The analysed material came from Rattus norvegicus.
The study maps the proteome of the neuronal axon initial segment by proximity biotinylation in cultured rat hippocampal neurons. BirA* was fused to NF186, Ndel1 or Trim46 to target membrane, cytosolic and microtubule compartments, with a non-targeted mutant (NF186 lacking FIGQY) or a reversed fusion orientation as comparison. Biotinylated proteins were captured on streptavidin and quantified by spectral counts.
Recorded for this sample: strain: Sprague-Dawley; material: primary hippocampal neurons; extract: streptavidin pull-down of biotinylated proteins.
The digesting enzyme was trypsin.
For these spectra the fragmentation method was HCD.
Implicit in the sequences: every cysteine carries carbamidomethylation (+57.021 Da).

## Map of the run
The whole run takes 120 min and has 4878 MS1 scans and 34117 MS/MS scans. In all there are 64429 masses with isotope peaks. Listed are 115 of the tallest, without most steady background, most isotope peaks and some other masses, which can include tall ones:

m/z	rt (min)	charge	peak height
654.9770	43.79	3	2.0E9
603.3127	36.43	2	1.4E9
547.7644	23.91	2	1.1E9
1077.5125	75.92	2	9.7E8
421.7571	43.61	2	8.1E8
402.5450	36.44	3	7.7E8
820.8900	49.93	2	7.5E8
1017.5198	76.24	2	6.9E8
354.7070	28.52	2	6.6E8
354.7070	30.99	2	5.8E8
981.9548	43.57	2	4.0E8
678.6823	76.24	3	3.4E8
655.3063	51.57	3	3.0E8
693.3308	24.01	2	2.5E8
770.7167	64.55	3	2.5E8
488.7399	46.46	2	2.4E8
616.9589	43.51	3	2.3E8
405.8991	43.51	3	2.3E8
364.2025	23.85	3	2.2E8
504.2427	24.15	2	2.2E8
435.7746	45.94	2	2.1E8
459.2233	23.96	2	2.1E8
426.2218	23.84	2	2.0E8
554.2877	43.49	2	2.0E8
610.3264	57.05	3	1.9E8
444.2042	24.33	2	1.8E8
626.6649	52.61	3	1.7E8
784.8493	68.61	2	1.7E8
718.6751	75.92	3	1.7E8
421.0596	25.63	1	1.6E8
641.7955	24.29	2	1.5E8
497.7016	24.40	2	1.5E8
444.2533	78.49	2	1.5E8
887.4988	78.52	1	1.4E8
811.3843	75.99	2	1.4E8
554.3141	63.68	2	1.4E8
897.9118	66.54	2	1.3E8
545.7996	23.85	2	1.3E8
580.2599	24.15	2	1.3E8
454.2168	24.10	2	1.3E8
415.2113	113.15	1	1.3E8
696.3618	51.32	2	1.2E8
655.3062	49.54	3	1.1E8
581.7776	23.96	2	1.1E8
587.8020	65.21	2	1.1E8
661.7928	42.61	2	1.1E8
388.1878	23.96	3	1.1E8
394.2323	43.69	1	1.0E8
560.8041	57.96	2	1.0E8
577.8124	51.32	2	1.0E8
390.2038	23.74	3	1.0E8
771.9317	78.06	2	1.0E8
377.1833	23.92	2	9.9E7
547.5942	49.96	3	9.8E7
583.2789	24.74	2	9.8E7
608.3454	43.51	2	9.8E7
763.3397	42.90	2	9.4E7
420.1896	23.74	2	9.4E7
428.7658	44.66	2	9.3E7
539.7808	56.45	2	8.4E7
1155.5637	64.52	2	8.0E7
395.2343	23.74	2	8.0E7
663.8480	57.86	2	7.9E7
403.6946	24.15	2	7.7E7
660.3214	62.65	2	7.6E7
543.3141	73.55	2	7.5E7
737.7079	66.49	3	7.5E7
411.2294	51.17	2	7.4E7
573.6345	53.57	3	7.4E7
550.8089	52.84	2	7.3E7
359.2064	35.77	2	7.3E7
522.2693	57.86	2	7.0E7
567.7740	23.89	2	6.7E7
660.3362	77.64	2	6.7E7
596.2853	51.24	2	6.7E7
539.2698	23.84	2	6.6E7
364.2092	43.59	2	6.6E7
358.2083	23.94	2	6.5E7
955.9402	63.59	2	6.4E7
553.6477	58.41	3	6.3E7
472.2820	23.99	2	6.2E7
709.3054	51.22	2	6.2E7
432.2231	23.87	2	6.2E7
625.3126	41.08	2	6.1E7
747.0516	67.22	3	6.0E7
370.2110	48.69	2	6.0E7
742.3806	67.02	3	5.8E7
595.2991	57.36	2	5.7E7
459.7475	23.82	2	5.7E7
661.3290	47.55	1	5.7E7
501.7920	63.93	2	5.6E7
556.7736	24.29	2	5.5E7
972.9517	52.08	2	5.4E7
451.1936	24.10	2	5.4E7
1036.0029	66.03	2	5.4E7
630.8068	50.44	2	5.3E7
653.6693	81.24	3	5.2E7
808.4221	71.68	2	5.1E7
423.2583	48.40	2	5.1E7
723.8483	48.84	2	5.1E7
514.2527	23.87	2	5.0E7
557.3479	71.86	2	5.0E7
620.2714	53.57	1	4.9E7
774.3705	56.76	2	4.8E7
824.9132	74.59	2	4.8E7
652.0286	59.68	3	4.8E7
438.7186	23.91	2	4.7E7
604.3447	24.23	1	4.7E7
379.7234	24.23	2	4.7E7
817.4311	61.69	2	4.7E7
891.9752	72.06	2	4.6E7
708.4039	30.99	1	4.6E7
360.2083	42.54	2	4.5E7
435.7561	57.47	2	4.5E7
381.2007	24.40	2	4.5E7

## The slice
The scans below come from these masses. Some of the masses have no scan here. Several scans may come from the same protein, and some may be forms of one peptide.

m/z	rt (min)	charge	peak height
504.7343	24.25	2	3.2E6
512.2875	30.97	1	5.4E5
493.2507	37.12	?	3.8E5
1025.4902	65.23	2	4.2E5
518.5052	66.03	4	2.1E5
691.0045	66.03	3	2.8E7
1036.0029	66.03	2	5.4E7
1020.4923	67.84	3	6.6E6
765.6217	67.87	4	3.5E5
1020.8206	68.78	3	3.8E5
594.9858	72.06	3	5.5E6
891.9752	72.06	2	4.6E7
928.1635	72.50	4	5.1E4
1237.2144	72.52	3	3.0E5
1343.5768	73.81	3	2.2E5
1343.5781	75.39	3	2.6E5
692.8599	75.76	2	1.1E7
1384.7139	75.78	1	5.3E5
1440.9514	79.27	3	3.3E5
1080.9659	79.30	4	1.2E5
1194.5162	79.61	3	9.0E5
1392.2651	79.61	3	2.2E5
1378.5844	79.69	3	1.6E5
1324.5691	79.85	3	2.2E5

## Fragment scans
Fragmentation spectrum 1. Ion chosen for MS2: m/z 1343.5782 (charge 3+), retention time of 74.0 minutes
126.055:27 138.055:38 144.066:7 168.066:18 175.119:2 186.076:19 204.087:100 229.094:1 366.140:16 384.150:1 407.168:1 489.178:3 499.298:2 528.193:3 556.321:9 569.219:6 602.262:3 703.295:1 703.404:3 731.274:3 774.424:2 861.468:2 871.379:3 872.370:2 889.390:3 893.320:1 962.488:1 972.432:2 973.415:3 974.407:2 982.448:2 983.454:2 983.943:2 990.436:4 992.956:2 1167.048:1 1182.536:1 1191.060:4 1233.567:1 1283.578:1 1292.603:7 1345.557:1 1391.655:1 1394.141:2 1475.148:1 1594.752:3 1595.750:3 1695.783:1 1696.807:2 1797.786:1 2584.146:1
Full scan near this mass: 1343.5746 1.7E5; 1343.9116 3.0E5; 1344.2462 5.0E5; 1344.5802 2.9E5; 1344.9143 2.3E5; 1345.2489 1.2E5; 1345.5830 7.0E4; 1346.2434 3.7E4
Ion assignments: 138.055 [ox HexNAc fragment]; 144.066 [ox HexNAc fragment]; 168.066 [ox HexNAc-2H2O]; 175.119 [y1]; 186.076 [ox HexNAc-H2O]; 204.087 [ox HexNAc]; 229.094 [b2]; 366.140 [ox HexHexNAc]; 489.178 [b4]; 499.298 [y4]; 528.193 [ox Hex2HexNAc]; 556.321 [y5]; 602.262 [b5]; 774.424 [y7]; 861.468 [y8]; 871.379 [b7-H2O]; 872.370 [b7-NH3]; 889.390 [b7]; 972.432 [b8-H2O]; 973.415 [b8-NH3]; 990.436 [b8]; 1191.060 [Y0^2+]; 1292.603 [Y1^2+]; 1391.655 [y13]; 1394.141 [Y2^2+]; 1475.148 [Y3^2+]; 2584.146 [Y1]
Ranking:
- NNMEITWTPM[Oxidation]NATSAFGPNLR carrying about 1648 Da of N-glycan of unsettled composition (good, 90%)
From: Neurofascin (Nfasc, P97685)

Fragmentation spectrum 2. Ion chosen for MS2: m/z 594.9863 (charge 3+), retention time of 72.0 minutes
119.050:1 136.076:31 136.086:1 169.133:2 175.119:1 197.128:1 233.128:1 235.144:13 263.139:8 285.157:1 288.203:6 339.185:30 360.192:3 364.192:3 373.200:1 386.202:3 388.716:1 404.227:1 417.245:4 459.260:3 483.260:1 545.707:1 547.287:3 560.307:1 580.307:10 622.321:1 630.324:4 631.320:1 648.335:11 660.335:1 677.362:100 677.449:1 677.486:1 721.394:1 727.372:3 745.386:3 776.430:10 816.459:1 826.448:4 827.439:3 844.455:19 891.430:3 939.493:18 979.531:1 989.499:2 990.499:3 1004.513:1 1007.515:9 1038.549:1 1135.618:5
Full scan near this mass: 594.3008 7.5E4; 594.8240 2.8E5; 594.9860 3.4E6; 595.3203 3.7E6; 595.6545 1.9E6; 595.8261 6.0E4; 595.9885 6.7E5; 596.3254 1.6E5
Ion assignments: 136.076 [imm(Y)]; 169.133 [internal-PV-CO]; 175.119 [y1]; 197.128 [internal-PV]; 235.144 [a2]; 263.139 [b2]; 285.157 [internal-VGQ]; 288.203 [y2]; 339.185 [y5^2+]; 360.192 [internal-PVY]; 386.202 [internal-VGQT]; 388.716 [y6^2+]; 417.245 [y3]; 459.260 [internal-PVYV]; 547.287 [b5]; 580.307 [y4]; 630.324 [b6-H2O]; 648.335 [b6]; 660.335 [y5-NH3]; 677.362 [y5]; 727.372 [b7-H2O]; 745.386 [b7]; 776.430 [y6]; 816.459 [a8]; 826.448 [b8-H2O]; 844.455 [b8]; 939.493 [y7]; 979.531 [a9]; 989.499 [b9-H2O]; 990.499 [b9-NH3]; 1007.515 [b9]; 1135.618 [y9]
Ranking:
- YVVGQTPVYVPYEIR (firm, 99%)
From: Neurofascin (Nfasc, P97685)

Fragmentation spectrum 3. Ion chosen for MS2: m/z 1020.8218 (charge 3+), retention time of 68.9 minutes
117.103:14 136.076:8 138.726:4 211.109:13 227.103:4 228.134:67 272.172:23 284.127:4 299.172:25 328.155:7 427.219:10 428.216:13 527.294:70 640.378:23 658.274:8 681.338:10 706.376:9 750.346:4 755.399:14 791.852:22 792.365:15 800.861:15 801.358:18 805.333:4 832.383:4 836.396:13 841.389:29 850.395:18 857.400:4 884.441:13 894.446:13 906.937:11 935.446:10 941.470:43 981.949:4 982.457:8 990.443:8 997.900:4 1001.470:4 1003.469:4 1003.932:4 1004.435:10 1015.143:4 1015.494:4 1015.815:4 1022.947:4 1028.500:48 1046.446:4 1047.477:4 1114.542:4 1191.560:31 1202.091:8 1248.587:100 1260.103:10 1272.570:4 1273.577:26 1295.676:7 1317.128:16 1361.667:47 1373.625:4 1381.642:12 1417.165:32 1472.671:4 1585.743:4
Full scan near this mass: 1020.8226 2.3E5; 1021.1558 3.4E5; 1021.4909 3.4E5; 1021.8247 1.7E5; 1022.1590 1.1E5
Ion assignments: 136.076 [imm(Y)]; 211.109 [b2-NH3]; 227.103 [internal-PE]; 228.134 [b2]; 272.172 [y2]; 284.127 [internal-GPE]; 299.172 [b3]; 427.219 [internal-PETV]; 428.216 [b4]; 527.294 [y5]; 640.378 [y6]; 658.274 [b6]; 681.338 [y13^2+]; 755.399 [y7]; 791.852 [b15-H2O^2+]; 800.861 [b15^2+]; 801.358 [b15^2+ 13C]; 805.333 [b7]; 841.389 [b16-H2O^2+]; 850.395 [b16^2+]; 884.441 [y8]; 894.446 [y17^2+]; 906.937 [b17^2+]; 935.446 [b18^2+]; 941.470 [y9]; 990.443 [b9]; 1015.143 [parent-NH3^3+]; 1028.500 [y10]; 1047.477 [b10]; 1191.560 [y11]; 1202.091 [y23^2+]; 1248.587 [y12]; 1273.577 [b12]; 1317.128 [y25^2+]; 1361.667 [y13]; 1381.642 [y26^2+]; 1417.165 [y27^2+]; 1472.671 [y28-NH3^2+]
Ranking:
- VQAEN[Deamidated]DFGKGPEPETVIGYSGEDLPSAPR (fair, 75%)
From: Neurofascin (Nfasc, P97685), if the peptide is right

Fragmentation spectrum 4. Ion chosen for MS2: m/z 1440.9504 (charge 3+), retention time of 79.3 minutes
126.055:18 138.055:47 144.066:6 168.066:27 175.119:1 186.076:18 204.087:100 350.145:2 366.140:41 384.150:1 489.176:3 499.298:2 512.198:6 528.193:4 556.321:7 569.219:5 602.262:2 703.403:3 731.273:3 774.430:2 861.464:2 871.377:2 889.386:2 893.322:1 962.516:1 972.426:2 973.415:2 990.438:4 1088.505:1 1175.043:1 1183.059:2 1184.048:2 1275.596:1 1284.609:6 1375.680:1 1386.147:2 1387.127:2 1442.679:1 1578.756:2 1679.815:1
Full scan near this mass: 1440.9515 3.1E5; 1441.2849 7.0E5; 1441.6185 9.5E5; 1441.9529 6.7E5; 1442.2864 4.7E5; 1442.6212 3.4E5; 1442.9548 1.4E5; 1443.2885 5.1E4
Ion assignments: 138.055 [ox HexNAc fragment]; 144.066 [ox HexNAc fragment]; 168.066 [ox HexNAc-2H2O]; 175.119 [y1]; 186.076 [ox HexNAc-H2O]; 204.087 [ox HexNAc]; 366.140 [ox HexHexNAc]; 489.176 [b4]; 499.298 [y4]; 512.198 [ox HexHexNAcFuc]; 528.193 [ox Hex2HexNAc]; 556.321 [y5]; 602.262 [b5]; 774.430 [y7]; 861.464 [y8]; 871.377 [b7-H2O]; 889.386 [b7]; 962.516 [y9]; 972.426 [b8-H2O]; 973.415 [b8-NH3]; 990.438 [b8]; 1183.059 [Y0^2+]; 1284.609 [Y1^2+]; 1375.680 [y13]; 1386.147 [Y2^2+]
Ranking:
- NNMEITWTPMNATSAFGPNLR with an N-glycan of about 1956 Da, composition not settled (good, 90%)
From: Neurofascin (Nfasc, P97685)

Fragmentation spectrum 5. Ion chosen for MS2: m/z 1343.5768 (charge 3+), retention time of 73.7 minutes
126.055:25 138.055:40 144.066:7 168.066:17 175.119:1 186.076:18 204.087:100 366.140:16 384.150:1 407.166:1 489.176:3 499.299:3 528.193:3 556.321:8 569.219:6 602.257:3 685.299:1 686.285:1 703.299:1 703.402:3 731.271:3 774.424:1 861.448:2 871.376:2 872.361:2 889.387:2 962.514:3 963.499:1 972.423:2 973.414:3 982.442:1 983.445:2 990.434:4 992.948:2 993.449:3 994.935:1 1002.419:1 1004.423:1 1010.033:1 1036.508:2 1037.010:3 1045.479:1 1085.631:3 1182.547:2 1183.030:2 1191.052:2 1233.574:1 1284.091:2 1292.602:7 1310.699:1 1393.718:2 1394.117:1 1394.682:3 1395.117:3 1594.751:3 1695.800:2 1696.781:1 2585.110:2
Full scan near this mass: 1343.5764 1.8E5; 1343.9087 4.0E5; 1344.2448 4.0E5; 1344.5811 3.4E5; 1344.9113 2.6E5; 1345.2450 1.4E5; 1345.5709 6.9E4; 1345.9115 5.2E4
Ion assignments: 138.055 [ox HexNAc fragment]; 144.066 [ox HexNAc fragment]; 168.066 [ox HexNAc-2H2O]; 175.119 [y1]; 186.076 [ox HexNAc-H2O]; 204.087 [ox HexNAc]; 366.140 [ox HexHexNAc]; 489.176 [b4]; 499.299 [y4]; 528.193 [ox Hex2HexNAc]; 556.321 [y5]; 602.257 [b5]; 685.299 [b6-H2O]; 686.285 [b6-NH3]; 774.424 [y7]; 861.448 [y8]; 871.376 [b7-H2O]; 872.361 [b7-NH3]; 889.387 [b7]; 962.514 [y9]; 972.423 [b8-H2O]; 973.414 [b8-NH3]; 990.434 [b8]; 1191.052 [Y0^2+]; 1292.602 [Y1^2+]; 1394.117 [Y2^2+]
Ranking:
- NNMEITWTPM[Oxidation]NATSAFGPNLR with an N-glycan of about 1648 Da, composition not settled (good, 90%)
From: Neurofascin (Nfasc, P97685)

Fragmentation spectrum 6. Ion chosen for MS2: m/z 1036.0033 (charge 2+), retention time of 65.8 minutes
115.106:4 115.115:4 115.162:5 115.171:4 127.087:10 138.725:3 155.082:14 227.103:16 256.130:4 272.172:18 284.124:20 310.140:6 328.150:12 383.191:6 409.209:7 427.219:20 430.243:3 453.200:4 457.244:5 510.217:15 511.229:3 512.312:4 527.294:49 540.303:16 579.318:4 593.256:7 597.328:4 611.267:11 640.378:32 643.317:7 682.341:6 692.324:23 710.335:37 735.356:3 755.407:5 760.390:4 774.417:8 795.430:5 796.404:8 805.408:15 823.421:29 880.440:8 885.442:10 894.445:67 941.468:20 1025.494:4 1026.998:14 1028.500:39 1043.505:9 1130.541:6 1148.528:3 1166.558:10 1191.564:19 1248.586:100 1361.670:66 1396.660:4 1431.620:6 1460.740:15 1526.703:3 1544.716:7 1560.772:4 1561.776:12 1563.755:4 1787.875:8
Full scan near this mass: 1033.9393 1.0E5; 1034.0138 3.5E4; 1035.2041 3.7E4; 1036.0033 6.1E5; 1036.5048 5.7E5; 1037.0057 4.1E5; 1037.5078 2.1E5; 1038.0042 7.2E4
Ion assignments: 127.087 [a2]; 155.082 [b2]; 227.103 [internal-PE]; 256.130 [a3]; 272.172 [y2]; 284.124 [b3]; 310.140 [internal-PET-H2O]; 328.150 [internal-PET]; 427.219 [internal-PETV]; 430.243 [y4]; 453.200 [internal-PEPE]; 510.217 [b5]; 527.294 [y5]; 540.303 [internal-PETVI]; 593.256 [b6-H2O]; 597.328 [internal-PETVIG]; 611.267 [b6]; 640.378 [y6]; 682.341 [a7]; 692.324 [b7-H2O]; 710.335 [b7]; 755.407 [y7]; 795.430 [a8]; 805.408 [b8-H2O]; 823.421 [b8]; 880.440 [b9]; 885.442 [y17-H2O^2+]; 894.445 [y17^2+]; 941.468 [y9]; 1025.494 [b10-H2O]; 1026.998 [parent-H2O^2+]; 1028.500 [y10]; 1043.505 [b10]; 1130.541 [b11]; 1191.564 [y11]; 1248.586 [y12]; 1361.670 [y13]; 1431.620 [b14]; 1460.740 [y14]; 1526.703 [b15-H2O]; 1544.716 [b15]; 1561.776 [y15]; 1787.875 [y17]
Ranking:
- GPEPETVIGYSGEDLPSAPR (firm, 98%)
From: Neurofascin (Nfasc, P97685)

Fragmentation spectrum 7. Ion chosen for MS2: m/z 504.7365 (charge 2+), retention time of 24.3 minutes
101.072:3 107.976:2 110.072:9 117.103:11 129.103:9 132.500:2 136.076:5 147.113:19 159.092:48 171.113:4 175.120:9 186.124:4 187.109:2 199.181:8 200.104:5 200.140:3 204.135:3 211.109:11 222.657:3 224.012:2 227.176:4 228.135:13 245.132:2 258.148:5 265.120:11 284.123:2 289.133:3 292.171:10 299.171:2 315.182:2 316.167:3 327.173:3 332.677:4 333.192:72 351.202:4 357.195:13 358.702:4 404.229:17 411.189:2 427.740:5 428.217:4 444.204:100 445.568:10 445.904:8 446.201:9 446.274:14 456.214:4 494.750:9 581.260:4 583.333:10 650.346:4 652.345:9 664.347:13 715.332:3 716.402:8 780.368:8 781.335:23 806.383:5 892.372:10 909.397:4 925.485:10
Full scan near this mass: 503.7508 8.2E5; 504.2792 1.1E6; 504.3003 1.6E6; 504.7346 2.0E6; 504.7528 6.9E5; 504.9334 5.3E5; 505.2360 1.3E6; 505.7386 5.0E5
Ion assignments: 101.072 [imm(Q)]; 129.103 [y1-H2O]; 147.113 [y1]; 186.124 [y2-H2O]; 187.109 [y2-NH3]; 200.140 [a2]; 204.135 [y2]; 211.109 [b2-NH3]; 228.135 [b2]; 299.171 [b3]; 333.192 [y3-H2O]; 351.202 [y3]; 411.189 [b4-NH3]; 428.217 [b4]; 446.201 [y8-H2O^2+]; 581.260 [y5]; 781.335 [y7]; 892.372 [y8-NH3]; 909.397 [y8]
Ranking:
- VQAEN[Deamidated]DFGK (good, 95%)
From: Neurofascin (Nfasc, P97685)

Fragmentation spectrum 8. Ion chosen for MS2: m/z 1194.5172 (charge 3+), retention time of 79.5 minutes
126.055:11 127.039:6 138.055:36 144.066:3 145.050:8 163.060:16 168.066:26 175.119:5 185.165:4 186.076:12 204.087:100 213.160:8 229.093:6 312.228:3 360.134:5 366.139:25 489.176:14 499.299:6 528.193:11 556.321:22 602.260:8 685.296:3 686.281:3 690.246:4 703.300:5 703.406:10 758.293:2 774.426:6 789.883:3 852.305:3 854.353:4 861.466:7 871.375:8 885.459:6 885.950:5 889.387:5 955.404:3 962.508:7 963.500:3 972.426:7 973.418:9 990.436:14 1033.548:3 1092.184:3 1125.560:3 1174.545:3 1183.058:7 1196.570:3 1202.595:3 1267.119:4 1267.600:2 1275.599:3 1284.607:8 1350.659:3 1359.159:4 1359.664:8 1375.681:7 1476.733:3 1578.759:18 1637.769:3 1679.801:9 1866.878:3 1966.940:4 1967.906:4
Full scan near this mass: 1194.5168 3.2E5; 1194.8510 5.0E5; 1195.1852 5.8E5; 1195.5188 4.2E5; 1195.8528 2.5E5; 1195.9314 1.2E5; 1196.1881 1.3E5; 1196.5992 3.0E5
Ion assignments: 138.055 [ox HexNAc fragment]; 144.066 [ox HexNAc fragment]; 168.066 [ox HexNAc-2H2O]; 175.119 [y1]; 186.076 [ox HexNAc-H2O]; 204.087 [ox HexNAc]; 229.093 [b2]; 360.134 [b3]; 366.139 [ox HexHexNAc]; 489.176 [b4]; 499.299 [y4]; 528.193 [ox Hex2HexNAc]; 556.321 [y5]; 602.260 [b5]; 685.296 [b6-H2O]; 686.281 [b6-NH3]; 774.426 [y7]; 861.466 [y8]; 871.375 [b7-H2O]; 889.387 [b7]; 962.508 [y9]; 972.426 [b8-H2O]; 973.418 [b8-NH3]; 990.436 [b8]; 1033.548 [y10]; 1183.058 [Y0^2+]; 1284.607 [Y1^2+]; 1375.681 [y13]; 1476.733 [y14]
Ranking:
- NNMEITWTPMN[Glycan:HexNAc2Hex5]ATSAFGPNLR (good, 90%)
From: Neurofascin (Nfasc, P97685)

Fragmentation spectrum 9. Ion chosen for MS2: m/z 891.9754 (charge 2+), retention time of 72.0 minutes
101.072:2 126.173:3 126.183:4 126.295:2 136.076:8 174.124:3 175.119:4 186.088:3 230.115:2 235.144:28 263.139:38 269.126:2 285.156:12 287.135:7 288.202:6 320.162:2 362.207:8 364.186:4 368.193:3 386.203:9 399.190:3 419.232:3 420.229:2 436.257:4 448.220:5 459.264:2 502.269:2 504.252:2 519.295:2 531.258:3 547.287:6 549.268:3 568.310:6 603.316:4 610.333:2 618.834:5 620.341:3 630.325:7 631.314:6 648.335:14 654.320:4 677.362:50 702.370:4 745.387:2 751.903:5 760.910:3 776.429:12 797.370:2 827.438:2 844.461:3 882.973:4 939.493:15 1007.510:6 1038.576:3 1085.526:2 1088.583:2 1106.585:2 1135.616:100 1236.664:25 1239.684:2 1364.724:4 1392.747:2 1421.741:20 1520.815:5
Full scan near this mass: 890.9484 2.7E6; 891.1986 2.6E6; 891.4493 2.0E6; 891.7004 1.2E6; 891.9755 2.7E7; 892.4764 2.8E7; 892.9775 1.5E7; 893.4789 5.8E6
Same neutral mass as scan 2, in a different charge state and at about the same time. Recurring here: that scan's b8, b9, y1, y2, y5, y6, y7 and y9.
Ion assignments: 101.072 [imm(Q)]; 136.076 [imm(Y)]; 175.119 [y1]; 186.088 [internal-GQ]; 230.115 [internal-QT]; 235.144 [a2]; 263.139 [b2]; 269.126 [internal-GQT-H2O]; 285.156 [internal-VGQ]; 287.135 [internal-GQT]; 288.202 [y2]; 362.207 [b3]; 386.203 [internal-VGQT]; 419.232 [b4]; 459.264 [internal-PVYV]; 519.295 [a5]; 547.287 [b5]; 568.310 [y9^2+]; 618.834 [y10^2+]; 620.341 [a6]; 630.325 [b6-H2O]; 631.314 [b6-NH3]; 648.335 [b6]; 677.362 [y5]; 702.370 [y12-H2O^2+]; 745.387 [b7]; 751.903 [y13-H2O^2+]; 760.910 [y13^2+]; 776.429 [y6]; 844.461 [b8]; 882.973 [parent-H2O^2+]; 939.493 [y7]; 1007.510 [b9]; 1088.583 [b10-H2O]; 1106.585 [b10]; 1135.616 [y9]; 1236.664 [y10]; 1364.724 [y11]; 1421.741 [y12]; 1520.815 [y13]
Ranking:
- YVVGQTPVYVPYEIR (firm, 99%)
From: Neurofascin (Nfasc, P97685)

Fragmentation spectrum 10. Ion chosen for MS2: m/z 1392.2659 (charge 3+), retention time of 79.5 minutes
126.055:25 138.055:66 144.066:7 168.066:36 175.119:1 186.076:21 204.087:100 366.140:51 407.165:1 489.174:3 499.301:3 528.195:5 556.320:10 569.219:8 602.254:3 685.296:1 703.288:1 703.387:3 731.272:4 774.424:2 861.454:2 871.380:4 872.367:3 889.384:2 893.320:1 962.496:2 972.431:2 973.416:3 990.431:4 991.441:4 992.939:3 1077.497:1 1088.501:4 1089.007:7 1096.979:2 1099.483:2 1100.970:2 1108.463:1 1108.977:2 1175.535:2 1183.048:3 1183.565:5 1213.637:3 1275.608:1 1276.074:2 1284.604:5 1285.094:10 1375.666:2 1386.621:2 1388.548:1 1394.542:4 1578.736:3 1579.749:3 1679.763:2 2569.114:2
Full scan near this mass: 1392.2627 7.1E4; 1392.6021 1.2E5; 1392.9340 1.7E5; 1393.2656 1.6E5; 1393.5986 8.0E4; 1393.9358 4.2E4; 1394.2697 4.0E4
Ion assignments: 138.055 [ox HexNAc fragment]; 144.066 [ox HexNAc fragment]; 168.066 [ox HexNAc-2H2O]; 175.119 [y1]; 186.076 [ox HexNAc-H2O]; 204.087 [ox HexNAc]; 366.140 [ox HexHexNAc]; 489.174 [b4]; 499.301 [y4]; 528.195 [ox Hex2HexNAc]; 556.320 [y5]; 602.254 [b5]; 685.296 [b6-H2O]; 703.387 [y6]; 774.424 [y7]; 861.454 [y8]; 871.380 [b7-H2O]; 872.367 [b7-NH3]; 889.384 [b7]; 962.496 [y9]; 972.431 [b8-H2O]; 973.416 [b8-NH3]; 990.431 [b8]; 991.441 [b8 13C]; 1183.048 [Y0^2+]; 1284.604 [Y1^2+]; 1285.094 [Y1^2+ 13C]; 1375.666 [y13]
Ranking:
- NNMEITWTPMNATSAFGPNLR, glycosylated (about 1810 Da of glycan, composition uncertain) (good, 90%)
From: Neurofascin (Nfasc, P97685)

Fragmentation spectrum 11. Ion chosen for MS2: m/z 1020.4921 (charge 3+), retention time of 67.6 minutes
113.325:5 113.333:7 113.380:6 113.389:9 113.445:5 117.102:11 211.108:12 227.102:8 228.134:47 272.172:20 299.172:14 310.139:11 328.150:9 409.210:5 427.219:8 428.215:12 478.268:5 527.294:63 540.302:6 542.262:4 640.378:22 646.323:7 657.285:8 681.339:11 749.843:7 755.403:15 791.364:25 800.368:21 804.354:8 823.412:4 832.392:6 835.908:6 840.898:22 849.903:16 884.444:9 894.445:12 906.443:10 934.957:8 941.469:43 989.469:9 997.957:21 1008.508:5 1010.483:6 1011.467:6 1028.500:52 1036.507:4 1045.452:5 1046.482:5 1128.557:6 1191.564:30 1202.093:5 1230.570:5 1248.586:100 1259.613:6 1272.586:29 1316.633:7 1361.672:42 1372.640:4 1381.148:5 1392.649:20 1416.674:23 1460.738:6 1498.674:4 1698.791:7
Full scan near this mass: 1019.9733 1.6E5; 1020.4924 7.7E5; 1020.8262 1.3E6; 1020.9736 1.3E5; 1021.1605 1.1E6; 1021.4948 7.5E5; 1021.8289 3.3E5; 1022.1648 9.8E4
Relative to scan 6, this peptide measures about 988.46 Da heavier. The peaks in common include scan 6's y7, y9, y10, y11, y12, y13, y14 and y17^2+. Moved by the same mass: scan 6's b3 to 1272.586 (b12 here), b5 to 1498.674 (b14 here), b7 to 1698.791 (b16 here).
Ion assignments: 211.108 [b2-NH3]; 227.102 [internal-PE]; 228.134 [b2]; 272.172 [y2]; 299.172 [b3]; 310.139 [internal-PET-H2O]; 328.150 [internal-PET]; 427.219 [internal-PETV]; 428.215 [b4]; 527.294 [y5]; 540.302 [internal-PETVI]; 542.262 [b5]; 640.378 [y6]; 657.285 [b6]; 681.339 [y13^2+]; 749.843 [b14^2+]; 755.403 [y7]; 791.364 [b15-H2O^2+]; 800.368 [b15^2+]; 804.354 [b7]; 840.898 [b16-H2O^2+]; 849.903 [b16^2+]; 884.444 [y8]; 894.445 [y17^2+]; 906.443 [b17^2+]; 934.957 [b18^2+]; 941.469 [y9]; 989.469 [b9]; 1010.483 [y10-H2O]; 1011.467 [y10-NH3]; 1028.500 [y10]; 1046.482 [b10]; 1128.557 [y22^2+]; 1191.564 [y11]; 1202.093 [y23^2+]; 1230.570 [y12-H2O]; 1248.586 [y12]; 1259.613 [y24^2+]; 1272.586 [b12]; 1316.633 [y25^2+]; 1361.672 [y13]; 1372.640 [y26-NH3^2+]; 1381.148 [y26^2+]; 1416.674 [y27^2+]; 1460.738 [y14]; 1498.674 [b14]; 1698.791 [b16]
Ranking:
- VQAENDFGKGPEPETVIGYSGEDLPSAPR (firm, 99%)
From: Neurofascin (Nfasc, P97685)

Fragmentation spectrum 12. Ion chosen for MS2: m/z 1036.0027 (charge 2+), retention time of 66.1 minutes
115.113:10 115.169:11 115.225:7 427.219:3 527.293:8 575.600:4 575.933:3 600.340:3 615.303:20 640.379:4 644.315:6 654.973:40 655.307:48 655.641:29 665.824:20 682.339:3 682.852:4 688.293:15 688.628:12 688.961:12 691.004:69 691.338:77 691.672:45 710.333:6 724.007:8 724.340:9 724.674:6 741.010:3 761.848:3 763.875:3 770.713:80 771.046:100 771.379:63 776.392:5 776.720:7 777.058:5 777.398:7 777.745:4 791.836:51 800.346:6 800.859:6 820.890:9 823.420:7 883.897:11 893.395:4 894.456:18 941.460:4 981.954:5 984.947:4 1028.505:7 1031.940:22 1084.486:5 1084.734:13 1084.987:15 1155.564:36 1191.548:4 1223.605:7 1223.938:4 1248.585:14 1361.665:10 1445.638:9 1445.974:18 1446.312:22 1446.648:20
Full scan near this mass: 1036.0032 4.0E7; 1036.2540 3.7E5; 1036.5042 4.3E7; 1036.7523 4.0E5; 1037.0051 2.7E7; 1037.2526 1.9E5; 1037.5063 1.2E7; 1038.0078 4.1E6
The same precursor as scan 6 and at about the same time. Recurring here: that scan's y5, y6, y9, y10, y11, y12, y13 and y17^2+.
Ion assignments: 527.293 [y5]; 640.379 [y6]; 682.339 [a7]; 710.333 [b7]; 823.420 [b8]; 894.456 [y17^2+]; 941.460 [y9]; 1028.505 [y10]; 1191.548 [y11]; 1248.585 [y12]; 1361.665 [y13]
Ranking:
- GPEPETVIGYSGEDLPSAPR (good, 90%)
From: Neurofascin (Nfasc, P97685)

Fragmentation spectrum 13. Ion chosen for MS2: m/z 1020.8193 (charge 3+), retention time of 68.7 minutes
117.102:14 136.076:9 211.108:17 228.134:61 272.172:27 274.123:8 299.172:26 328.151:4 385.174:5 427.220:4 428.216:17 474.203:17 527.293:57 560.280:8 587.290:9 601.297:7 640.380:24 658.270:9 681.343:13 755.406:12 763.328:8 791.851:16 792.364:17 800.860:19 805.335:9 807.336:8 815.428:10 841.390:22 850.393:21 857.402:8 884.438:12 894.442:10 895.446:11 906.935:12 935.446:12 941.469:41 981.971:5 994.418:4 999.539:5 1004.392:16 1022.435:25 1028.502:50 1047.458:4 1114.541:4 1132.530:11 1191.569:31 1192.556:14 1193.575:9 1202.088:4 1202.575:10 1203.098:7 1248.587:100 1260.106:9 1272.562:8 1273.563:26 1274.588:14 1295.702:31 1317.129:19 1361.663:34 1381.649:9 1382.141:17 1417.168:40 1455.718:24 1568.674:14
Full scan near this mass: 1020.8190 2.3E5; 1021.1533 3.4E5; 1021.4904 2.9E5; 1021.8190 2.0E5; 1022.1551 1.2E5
Relative to scan 11, this peptide measures about 0.98 Da heavier. Recurring here: that scan's y9, y10, y11, y12, y13, y13^2+, y17^2+ and y23^2+. Moved by the same mass, divided by the ion's charge: that scan's b6 to 658.270, b7 to 805.335, b10 to 1047.458, b12 to 1273.563, b15^2+ to 800.860.
Ion assignments: 136.076 [imm(Y)]; 211.108 [b2-NH3]; 228.134 [b2]; 272.172 [y2]; 299.172 [b3]; 328.151 [internal-PET]; 427.220 [internal-PETV]; 428.216 [b4]; 527.293 [y5]; 587.290 [y11-H2O^2+]; 640.380 [y6]; 658.270 [b6]; 681.343 [y13^2+]; 755.406 [y7]; 791.851 [b15-H2O^2+]; 800.860 [b15^2+]; 805.335 [b7]; 841.390 [b16-H2O^2+]; 850.393 [b16^2+]; 884.438 [y8]; 894.442 [y17^2+]; 906.935 [b17^2+]; 935.446 [b18^2+]; 941.469 [y9]; 1028.502 [y10]; 1047.458 [b10]; 1191.569 [y11]; 1193.575 [y23-NH3^2+]; 1202.088 [y23^2+]; 1248.587 [y12]; 1273.563 [b12]; 1317.129 [y25^2+]; 1361.663 [y13]; 1381.649 [y26^2+]; 1382.141 [y26^2+ 13C]; 1417.168 [y27^2+]
Ranking:
- VQAEN[Deamidated]DFGKGPEPETVIGYSGEDLPSAPR (good, 85%)
From: Neurofascin (Nfasc, P97685)

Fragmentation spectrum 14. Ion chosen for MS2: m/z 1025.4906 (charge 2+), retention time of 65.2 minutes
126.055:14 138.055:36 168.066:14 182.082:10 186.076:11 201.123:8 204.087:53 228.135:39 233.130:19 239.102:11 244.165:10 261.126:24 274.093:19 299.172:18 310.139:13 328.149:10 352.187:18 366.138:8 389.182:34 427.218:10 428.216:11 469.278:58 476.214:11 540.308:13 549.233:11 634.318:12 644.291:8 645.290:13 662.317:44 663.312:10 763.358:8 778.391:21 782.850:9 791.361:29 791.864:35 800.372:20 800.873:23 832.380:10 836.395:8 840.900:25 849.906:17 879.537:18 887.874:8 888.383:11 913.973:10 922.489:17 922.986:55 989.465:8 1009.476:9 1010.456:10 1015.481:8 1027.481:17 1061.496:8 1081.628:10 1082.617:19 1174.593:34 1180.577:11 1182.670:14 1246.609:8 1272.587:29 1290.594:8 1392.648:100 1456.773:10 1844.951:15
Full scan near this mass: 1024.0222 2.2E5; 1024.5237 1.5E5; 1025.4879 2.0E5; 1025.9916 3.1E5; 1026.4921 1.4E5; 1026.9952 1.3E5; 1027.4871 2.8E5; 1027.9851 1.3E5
Relative to scan 11, this peptide measures about 1009.49 Da lighter. The peaks in common include that scan's b2, b3, b4, b9, b12, b15^2+ and b16^2+. Moved by the same mass: that scan's y11 to 182.082 (y1 here), y12 to 239.102 (y2 here), y13 to 352.187 (y3 here).
Ion assignments: 182.082 [y1]; 228.135 [b2]; 239.102 [y2]; 299.172 [b3]; 310.139 [internal-PET-H2O]; 328.149 [internal-PET]; 352.187 [y3]; 427.218 [internal-PETV]; 428.216 [b4]; 778.391 [y7]; 791.361 [b15-H2O^2+]; 791.864 [b15-NH3^2+]; 800.372 [b15^2+]; 800.873 [b15^2+ 13C]; 840.900 [b16-H2O^2+]; 849.906 [b16^2+]; 989.465 [b9]; 1061.496 [y10]; 1246.609 [y12]; 1272.587 [b12]
Ranking:
- VQAENDFGKGPEPETVIGY (firm, 99%)
From: Neurofascin (Nfasc, P97685)

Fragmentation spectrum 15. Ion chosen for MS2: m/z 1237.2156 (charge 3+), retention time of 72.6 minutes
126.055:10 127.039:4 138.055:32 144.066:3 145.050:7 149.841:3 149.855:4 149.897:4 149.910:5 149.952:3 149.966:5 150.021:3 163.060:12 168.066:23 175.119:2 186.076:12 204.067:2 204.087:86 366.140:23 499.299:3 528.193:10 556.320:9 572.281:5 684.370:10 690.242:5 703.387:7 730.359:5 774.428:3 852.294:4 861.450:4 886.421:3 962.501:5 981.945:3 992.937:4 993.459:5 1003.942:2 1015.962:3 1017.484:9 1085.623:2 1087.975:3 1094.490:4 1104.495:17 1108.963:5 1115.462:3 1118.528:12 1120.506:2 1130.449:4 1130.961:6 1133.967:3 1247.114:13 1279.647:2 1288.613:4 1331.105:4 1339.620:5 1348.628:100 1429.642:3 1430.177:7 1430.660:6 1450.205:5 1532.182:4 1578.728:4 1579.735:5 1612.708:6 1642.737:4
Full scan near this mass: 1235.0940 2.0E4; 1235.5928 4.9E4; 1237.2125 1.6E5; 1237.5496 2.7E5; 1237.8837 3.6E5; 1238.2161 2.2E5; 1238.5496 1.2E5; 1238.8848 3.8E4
Ion assignments: 138.055 [ox HexNAc fragment]; 144.066 [ox HexNAc fragment]; 168.066 [ox HexNAc-2H2O]; 175.119 [y1]; 186.076 [ox HexNAc-H2O]; 204.087 [ox HexNAc]; 366.140 [ox HexHexNAc]; 499.299 [y4]; 528.193 [ox Hex2HexNAc]; 556.320 [y5]; 703.387 [y6]; 730.359 [b6]; 774.428 [y7]; 861.450 [y8]; 962.501 [y9]; 1017.484 [b8]; 1094.490 [b20-H2O^2+]; 1118.528 [b9]; 1247.114 [Y0^2+]; 1348.628 [Y1^2+]; 1450.205 [Y2^2+]
Ranking:
- KNNMEITWTPMN[Glycan:HexNAc2Hex5]ATSAFGPNLR (good, 90%)
From: Neurofascin (Nfasc, P97685)

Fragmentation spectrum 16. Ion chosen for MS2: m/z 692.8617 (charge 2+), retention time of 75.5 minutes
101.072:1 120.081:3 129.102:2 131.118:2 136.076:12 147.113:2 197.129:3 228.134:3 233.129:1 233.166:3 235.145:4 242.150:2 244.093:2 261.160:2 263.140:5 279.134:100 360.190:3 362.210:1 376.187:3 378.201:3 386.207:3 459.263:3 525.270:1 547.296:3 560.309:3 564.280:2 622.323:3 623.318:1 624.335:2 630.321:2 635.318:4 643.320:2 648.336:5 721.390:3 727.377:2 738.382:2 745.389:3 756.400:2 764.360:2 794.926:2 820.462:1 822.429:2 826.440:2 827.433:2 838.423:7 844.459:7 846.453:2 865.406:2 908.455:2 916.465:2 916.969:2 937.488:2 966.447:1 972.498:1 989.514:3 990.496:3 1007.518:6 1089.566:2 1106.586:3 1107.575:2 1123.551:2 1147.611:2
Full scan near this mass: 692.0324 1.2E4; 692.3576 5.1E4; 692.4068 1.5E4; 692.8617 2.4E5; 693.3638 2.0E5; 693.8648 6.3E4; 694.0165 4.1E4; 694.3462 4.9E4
Compared with scan 9, the neutral mass is about 398.23 Da lighter. Recurring here: scan 9's b2, b3, b5, b6, b7, b8, b9 and b10. Moved by the same mass: scan 9's y5 to 279.134 (y2 here), y6 to 378.201 (y3 here), y10 to 838.423 (y7 here).
Ion assignments: 101.072 [imm(Q)]; 136.076 [imm(Y)]; 197.129 [internal-PV]; 235.145 [a2]; 263.140 [b2]; 279.134 [y2]; 360.190 [y3-H2O]; 362.210 [b3]; 378.201 [y3]; 386.207 [internal-VGQT]; 459.263 [internal-PVYV]; 547.296 [b5]; 630.321 [b6-H2O]; 648.336 [b6]; 727.377 [b7-H2O]; 745.389 [b7]; 826.440 [b8-H2O]; 827.433 [b8-NH3]; 838.423 [y7]; 844.459 [b8]; 989.514 [b9-H2O]; 990.496 [b9-NH3]; 1007.518 [b9]; 1089.566 [b10-NH3]; 1106.586 [b10]
Ranking:
- YVVGQTPVYVPY (firm, 99%)
From: Neurofascin (Nfasc, P97685)

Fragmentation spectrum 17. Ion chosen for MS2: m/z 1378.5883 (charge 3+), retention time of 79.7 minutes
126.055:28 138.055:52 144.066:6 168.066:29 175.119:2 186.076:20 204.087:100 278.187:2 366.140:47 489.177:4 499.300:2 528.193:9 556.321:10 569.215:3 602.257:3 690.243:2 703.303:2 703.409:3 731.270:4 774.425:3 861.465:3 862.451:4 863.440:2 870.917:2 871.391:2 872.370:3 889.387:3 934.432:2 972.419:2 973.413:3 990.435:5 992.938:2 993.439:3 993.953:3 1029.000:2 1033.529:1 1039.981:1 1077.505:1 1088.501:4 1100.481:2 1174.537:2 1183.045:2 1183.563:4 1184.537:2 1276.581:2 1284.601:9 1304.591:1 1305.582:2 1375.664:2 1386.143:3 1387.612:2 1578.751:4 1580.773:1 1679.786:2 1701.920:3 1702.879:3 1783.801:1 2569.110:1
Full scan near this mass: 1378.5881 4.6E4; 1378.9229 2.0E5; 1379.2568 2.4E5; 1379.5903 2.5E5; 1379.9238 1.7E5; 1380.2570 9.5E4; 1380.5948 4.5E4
Ion assignments: 138.055 [ox HexNAc fragment]; 144.066 [ox HexNAc fragment]; 168.066 [ox HexNAc-2H2O]; 175.119 [y1]; 186.076 [ox HexNAc-H2O]; 204.087 [ox HexNAc]; 366.140 [ox HexHexNAc]; 489.177 [b4]; 499.300 [y4]; 528.193 [ox Hex2HexNAc]; 556.321 [y5]; 602.257 [b5]; 703.303 [b6]; 774.425 [y7]; 861.465 [y8]; 872.370 [b7-NH3]; 889.387 [b7]; 972.419 [b8-H2O]; 973.413 [b8-NH3]; 990.435 [b8]; 1183.045 [Y0^2+]; 1284.601 [Y1^2+]; 1375.664 [y13]; 1386.143 [Y2^2+]
Ranking:
- NNMEITWTPMNATSAFGPNLR plus an N-glycan near 1769 Da; its composition is open (good, 90%)
From: Neurofascin (Nfasc, P97685)

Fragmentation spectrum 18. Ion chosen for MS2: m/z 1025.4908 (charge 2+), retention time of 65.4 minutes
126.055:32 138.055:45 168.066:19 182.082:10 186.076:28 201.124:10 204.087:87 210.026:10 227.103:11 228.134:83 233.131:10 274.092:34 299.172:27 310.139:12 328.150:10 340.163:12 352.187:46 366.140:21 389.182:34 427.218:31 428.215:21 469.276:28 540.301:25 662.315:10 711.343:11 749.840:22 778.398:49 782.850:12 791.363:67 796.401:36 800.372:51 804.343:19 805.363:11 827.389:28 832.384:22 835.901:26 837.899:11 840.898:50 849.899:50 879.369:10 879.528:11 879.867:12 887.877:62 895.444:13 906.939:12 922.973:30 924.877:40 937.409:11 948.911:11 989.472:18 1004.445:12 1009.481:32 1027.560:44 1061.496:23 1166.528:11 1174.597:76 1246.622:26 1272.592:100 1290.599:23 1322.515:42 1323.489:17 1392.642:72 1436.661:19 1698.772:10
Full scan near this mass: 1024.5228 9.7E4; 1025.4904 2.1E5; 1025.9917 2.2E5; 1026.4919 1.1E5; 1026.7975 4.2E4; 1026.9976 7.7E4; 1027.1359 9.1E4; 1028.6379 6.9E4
Same precursor as scan 14 and at about the same time. Shared peaks include that scan's b12, b15^2+, b16^2+, y1, y3, y7, y10 and y12.
Ion assignments: 182.082 [y1]; 228.134 [b2]; 299.172 [b3]; 310.139 [internal-PET-H2O]; 328.150 [internal-PET]; 352.187 [y3]; 427.218 [internal-PETV]; 428.215 [b4]; 540.301 [internal-PETVI]; 749.840 [b14^2+]; 778.398 [y7]; 791.363 [b15-H2O^2+]; 800.372 [b15^2+]; 804.343 [b7]; 840.898 [b16-H2O^2+]; 849.899 [b16^2+]; 989.472 [b9]; 1061.496 [y10]; 1246.622 [y12]; 1272.592 [b12]; 1698.772 [b16]
Ranking:
- VQAENDFGKGPEPETVIGY (firm, 99%)
From: Neurofascin (Nfasc, P97685)

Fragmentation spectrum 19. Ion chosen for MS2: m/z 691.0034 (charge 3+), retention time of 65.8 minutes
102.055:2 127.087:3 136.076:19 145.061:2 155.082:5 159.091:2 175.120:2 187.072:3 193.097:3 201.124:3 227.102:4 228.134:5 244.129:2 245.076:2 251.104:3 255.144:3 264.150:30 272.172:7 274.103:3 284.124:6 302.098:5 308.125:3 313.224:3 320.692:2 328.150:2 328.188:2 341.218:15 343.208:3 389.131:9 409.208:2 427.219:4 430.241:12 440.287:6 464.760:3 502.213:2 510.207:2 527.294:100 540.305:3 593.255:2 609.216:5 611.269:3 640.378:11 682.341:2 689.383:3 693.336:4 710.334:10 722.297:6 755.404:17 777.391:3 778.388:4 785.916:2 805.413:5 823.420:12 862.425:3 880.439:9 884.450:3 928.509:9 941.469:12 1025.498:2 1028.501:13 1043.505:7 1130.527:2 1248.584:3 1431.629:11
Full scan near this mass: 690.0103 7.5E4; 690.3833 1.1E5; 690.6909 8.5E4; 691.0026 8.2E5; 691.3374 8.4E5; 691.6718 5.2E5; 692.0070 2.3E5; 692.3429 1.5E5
The same neutral mass as scan 12, at another charge and at about the same time. Shared peaks include that scan's b7, b8, y5, y6, y9, y10 and y12.
Ion assignments: 102.055 [imm(E)]; 127.087 [a2]; 136.076 [imm(Y)]; 145.061 [internal-SG]; 155.082 [b2]; 175.120 [y1]; 187.072 [internal-GE]; 201.124 [internal-TV]; 227.102 [internal-PE]; 245.076 [internal-ED]; 251.104 [internal-YS]; 255.144 [y2-NH3]; 264.150 [y5^2+]; 272.172 [y2]; 274.103 [internal-SGE]; 284.124 [b3]; 302.098 [internal-GED]; 308.125 [internal-GYS]; 320.692 [y6^2+]; 328.150 [internal-PET]; 343.208 [y3]; 389.131 [internal-SGED]; 427.219 [internal-PETV]; 430.241 [y4]; 527.294 [y5]; 540.305 [internal-PETVI]; 593.255 [b6-H2O]; 611.269 [b6]; 640.378 [y6]; 682.341 [a7]; 710.334 [b7]; 755.404 [y7]; 805.413 [b8-H2O]; 823.420 [b8]; 862.425 [b9-H2O]; 880.439 [b9]; 884.450 [y8]; 941.469 [y9]; 1025.498 [b10-H2O]; 1028.501 [y10]; 1043.505 [b10]; 1130.527 [b11]; 1248.584 [y12]; 1431.629 [b14]
Ranking:
- GPEPETVIGYSGEDLPSAPR (firm, 99%)
From: Neurofascin (Nfasc, P97685)

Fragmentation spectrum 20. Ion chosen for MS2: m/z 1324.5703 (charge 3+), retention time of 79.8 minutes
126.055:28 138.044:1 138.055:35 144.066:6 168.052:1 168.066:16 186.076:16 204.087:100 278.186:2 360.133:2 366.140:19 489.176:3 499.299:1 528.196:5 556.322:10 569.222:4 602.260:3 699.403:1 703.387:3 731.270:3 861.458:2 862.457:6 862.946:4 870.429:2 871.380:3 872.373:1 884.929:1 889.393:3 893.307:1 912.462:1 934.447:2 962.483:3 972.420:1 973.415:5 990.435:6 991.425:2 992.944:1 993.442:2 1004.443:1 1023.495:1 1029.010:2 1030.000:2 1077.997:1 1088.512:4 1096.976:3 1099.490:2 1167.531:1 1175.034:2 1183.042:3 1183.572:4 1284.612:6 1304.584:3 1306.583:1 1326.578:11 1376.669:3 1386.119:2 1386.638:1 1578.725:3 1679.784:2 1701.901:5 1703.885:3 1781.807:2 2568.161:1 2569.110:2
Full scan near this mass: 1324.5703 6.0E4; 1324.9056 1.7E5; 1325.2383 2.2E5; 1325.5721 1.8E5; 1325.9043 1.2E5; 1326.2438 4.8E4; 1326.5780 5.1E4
Ion assignments: none
Ranking: no confident match

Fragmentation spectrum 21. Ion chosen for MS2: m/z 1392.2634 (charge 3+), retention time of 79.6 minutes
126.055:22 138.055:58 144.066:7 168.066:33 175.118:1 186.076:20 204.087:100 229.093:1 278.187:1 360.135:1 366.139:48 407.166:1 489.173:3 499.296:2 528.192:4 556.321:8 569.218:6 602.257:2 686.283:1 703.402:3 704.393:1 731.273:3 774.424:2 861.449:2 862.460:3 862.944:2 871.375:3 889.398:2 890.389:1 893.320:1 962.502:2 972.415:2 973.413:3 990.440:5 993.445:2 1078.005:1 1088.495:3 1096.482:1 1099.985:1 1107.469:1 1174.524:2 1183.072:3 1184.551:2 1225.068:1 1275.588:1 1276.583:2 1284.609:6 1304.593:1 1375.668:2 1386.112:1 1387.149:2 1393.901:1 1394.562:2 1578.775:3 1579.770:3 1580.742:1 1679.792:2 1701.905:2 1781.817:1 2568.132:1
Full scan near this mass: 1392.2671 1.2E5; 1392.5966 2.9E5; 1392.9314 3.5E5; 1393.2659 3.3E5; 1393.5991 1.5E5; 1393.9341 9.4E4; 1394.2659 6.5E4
Ion assignments: 138.055 [ox HexNAc fragment]; 144.066 [ox HexNAc fragment]; 168.066 [ox HexNAc-2H2O]; 175.118 [y1]; 186.076 [ox HexNAc-H2O]; 204.087 [ox HexNAc]; 229.093 [b2]; 360.135 [b3]; 366.139 [ox HexHexNAc]; 489.173 [b4]; 499.296 [y4]; 528.192 [ox Hex2HexNAc]; 556.321 [y5]; 602.257 [b5]; 686.283 [b6-NH3]; 703.402 [y6]; 774.424 [y7]; 861.449 [y8]; 871.375 [b7-H2O]; 889.398 [b7]; 962.502 [y9]; 972.415 [b8-H2O]; 973.413 [b8-NH3]; 990.440 [b8]; 1183.072 [Y0^2+]; 1284.609 [Y1^2+]; 1375.668 [y13]; 1386.112 [Y2^2+]
Ranking:
- NNMEITWTPMNATSAFGPNLR with an N-glycan of about 1810 Da, composition not settled (good, 90%)
From: Neurofascin (Nfasc, P97685)

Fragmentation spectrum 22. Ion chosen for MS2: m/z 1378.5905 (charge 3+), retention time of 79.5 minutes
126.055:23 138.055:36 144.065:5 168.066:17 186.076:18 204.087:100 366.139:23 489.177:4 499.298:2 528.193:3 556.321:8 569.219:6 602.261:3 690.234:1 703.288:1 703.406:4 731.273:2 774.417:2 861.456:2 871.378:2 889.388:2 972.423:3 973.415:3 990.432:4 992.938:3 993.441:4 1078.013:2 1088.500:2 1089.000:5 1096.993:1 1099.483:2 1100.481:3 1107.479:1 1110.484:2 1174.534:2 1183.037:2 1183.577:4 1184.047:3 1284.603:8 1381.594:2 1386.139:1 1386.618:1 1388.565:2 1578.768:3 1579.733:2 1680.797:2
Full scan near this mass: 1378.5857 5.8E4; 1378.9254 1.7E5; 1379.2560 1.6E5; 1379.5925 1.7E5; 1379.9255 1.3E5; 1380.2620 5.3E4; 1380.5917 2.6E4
Ion assignments: 138.055 [ox HexNAc fragment]; 144.065 [ox HexNAc fragment]; 168.066 [ox HexNAc-2H2O]; 186.076 [ox HexNAc-H2O]; 204.087 [ox HexNAc]; 366.139 [ox HexHexNAc]; 489.177 [b4]; 499.298 [y4]; 528.193 [ox Hex2HexNAc]; 556.321 [y5]; 602.261 [b5]; 861.456 [y8]; 871.378 [b7-H2O]; 889.388 [b7]; 972.423 [b8-H2O]; 973.415 [b8-NH3]; 990.432 [b8]; 1284.603 [Y1^2+]; 1386.139 [Y2^2+]
Ranking:
- NNMEITWTPMNATSAFGPNLR with an N-glycan of about 1769 Da, composition not settled (good, 90%)
From: Neurofascin (Nfasc, P97685)

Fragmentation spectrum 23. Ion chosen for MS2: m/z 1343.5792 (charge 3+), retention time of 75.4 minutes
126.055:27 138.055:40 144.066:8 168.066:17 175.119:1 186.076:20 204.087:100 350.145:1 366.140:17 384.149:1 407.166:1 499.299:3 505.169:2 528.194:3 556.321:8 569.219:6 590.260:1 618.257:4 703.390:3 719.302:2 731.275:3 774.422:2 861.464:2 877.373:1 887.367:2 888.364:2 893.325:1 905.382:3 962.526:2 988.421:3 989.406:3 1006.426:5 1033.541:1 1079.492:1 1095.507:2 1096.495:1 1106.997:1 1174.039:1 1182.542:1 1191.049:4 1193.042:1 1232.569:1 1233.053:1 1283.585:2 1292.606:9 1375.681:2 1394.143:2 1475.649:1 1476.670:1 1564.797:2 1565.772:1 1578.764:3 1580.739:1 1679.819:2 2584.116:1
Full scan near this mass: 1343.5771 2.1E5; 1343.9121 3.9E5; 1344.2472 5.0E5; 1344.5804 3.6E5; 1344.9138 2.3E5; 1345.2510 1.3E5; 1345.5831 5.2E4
Ion assignments: 138.055 [ox HexNAc fragment]; 144.066 [ox HexNAc fragment]; 168.066 [ox HexNAc-2H2O]; 175.119 [y1]; 186.076 [ox HexNAc-H2O]; 204.087 [ox HexNAc]; 366.140 [ox HexHexNAc]; 499.299 [y4]; 505.169 [b4]; 528.194 [ox Hex2HexNAc]; 556.321 [y5]; 590.260 [a5]; 618.257 [b5]; 703.390 [y6]; 719.302 [b6]; 774.422 [y7]; 861.464 [y8]; 887.367 [b7-H2O]; 888.364 [b7-NH3]; 905.382 [b7]; 988.421 [b8-H2O]; 989.406 [b8-NH3]; 1006.426 [b8]; 1033.541 [y10]; 1191.049 [Y0^2+]; 1292.606 [Y1^2+]; 1375.681 [y13]; 1394.143 [Y2^2+]
Ranking:
- NNM[Oxidation]EITWTPMNATSAFGPNLR carrying about 1648 Da of N-glycan of unsettled composition (good, 90%)
From: Neurofascin (Nfasc, P97685)

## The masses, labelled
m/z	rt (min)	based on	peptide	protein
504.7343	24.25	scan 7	VQAEN[Deamidated]DFGK	Nfasc
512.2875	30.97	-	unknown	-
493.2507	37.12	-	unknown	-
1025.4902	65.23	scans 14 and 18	VQAENDFGKGPEPETVIGY	Nfasc
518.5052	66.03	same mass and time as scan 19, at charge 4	GPEPETVIGYSGEDLPSAPR	Nfasc
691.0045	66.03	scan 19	GPEPETVIGYSGEDLPSAPR	Nfasc
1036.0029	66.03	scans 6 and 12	GPEPETVIGYSGEDLPSAPR	Nfasc
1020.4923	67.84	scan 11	VQAENDFGKGPEPETVIGYSGEDLPSAPR	Nfasc
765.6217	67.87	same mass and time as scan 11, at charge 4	VQAENDFGKGPEPETVIGYSGEDLPSAPR	Nfasc
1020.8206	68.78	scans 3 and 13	VQAEN[Deamidated]DFGKGPEPETVIGYSGEDLPSAPR	Nfasc
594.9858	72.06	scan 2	YVVGQTPVYVPYEIR	Nfasc
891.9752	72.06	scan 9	YVVGQTPVYVPYEIR	Nfasc
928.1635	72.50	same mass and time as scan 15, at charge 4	KNNMEITWTPMN[Glycan:HexNAc2Hex5]ATSAFGPNLR	Nfasc
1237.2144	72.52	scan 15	KNNMEITWTPMN[Glycan:HexNAc2Hex5]ATSAFGPNLR	Nfasc
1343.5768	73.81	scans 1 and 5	NNMEITWTPM[Oxidation]NATSAFGPNLR with an N-glycan of about 1648 Da, composition not settled	Nfasc
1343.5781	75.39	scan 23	NNM[Oxidation]EITWTPMNATSAFGPNLR, glycosylated (about 1648 Da of glycan, composition uncertain)	Nfasc
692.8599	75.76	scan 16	YVVGQTPVYVPY	Nfasc
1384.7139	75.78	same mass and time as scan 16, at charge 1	YVVGQTPVYVPY	Nfasc
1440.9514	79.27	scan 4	NNMEITWTPMNATSAFGPNLR plus an N-glycan near 1956 Da; its composition is open	Nfasc
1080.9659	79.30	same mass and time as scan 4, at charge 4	NNMEITWTPMNATSAFGPNLR plus an N-glycan near 1956 Da; its composition is open	Nfasc
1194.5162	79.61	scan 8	NNMEITWTPMN[Glycan:HexNAc2Hex5]ATSAFGPNLR	Nfasc
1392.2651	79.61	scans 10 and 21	NNMEITWTPMNATSAFGPNLR carrying about 1810 Da of N-glycan of unsettled composition	Nfasc
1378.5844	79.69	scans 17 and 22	NNMEITWTPMNATSAFGPNLR with an N-glycan of about 1769 Da, composition not settled	Nfasc
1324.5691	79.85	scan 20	unknown	-

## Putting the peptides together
- Scans 1, 2, 4, 5, 6, 7, 8, 9, 10, 11, 12, 13, 14, 15, 16, 17, 18, 19, 21, 22 and 23: 8 peptides of Neurofascin (Nfasc, P97685). These scans cover residues 741-762 and 786-829 of its 1240 residues. Scan 3 may belong here too.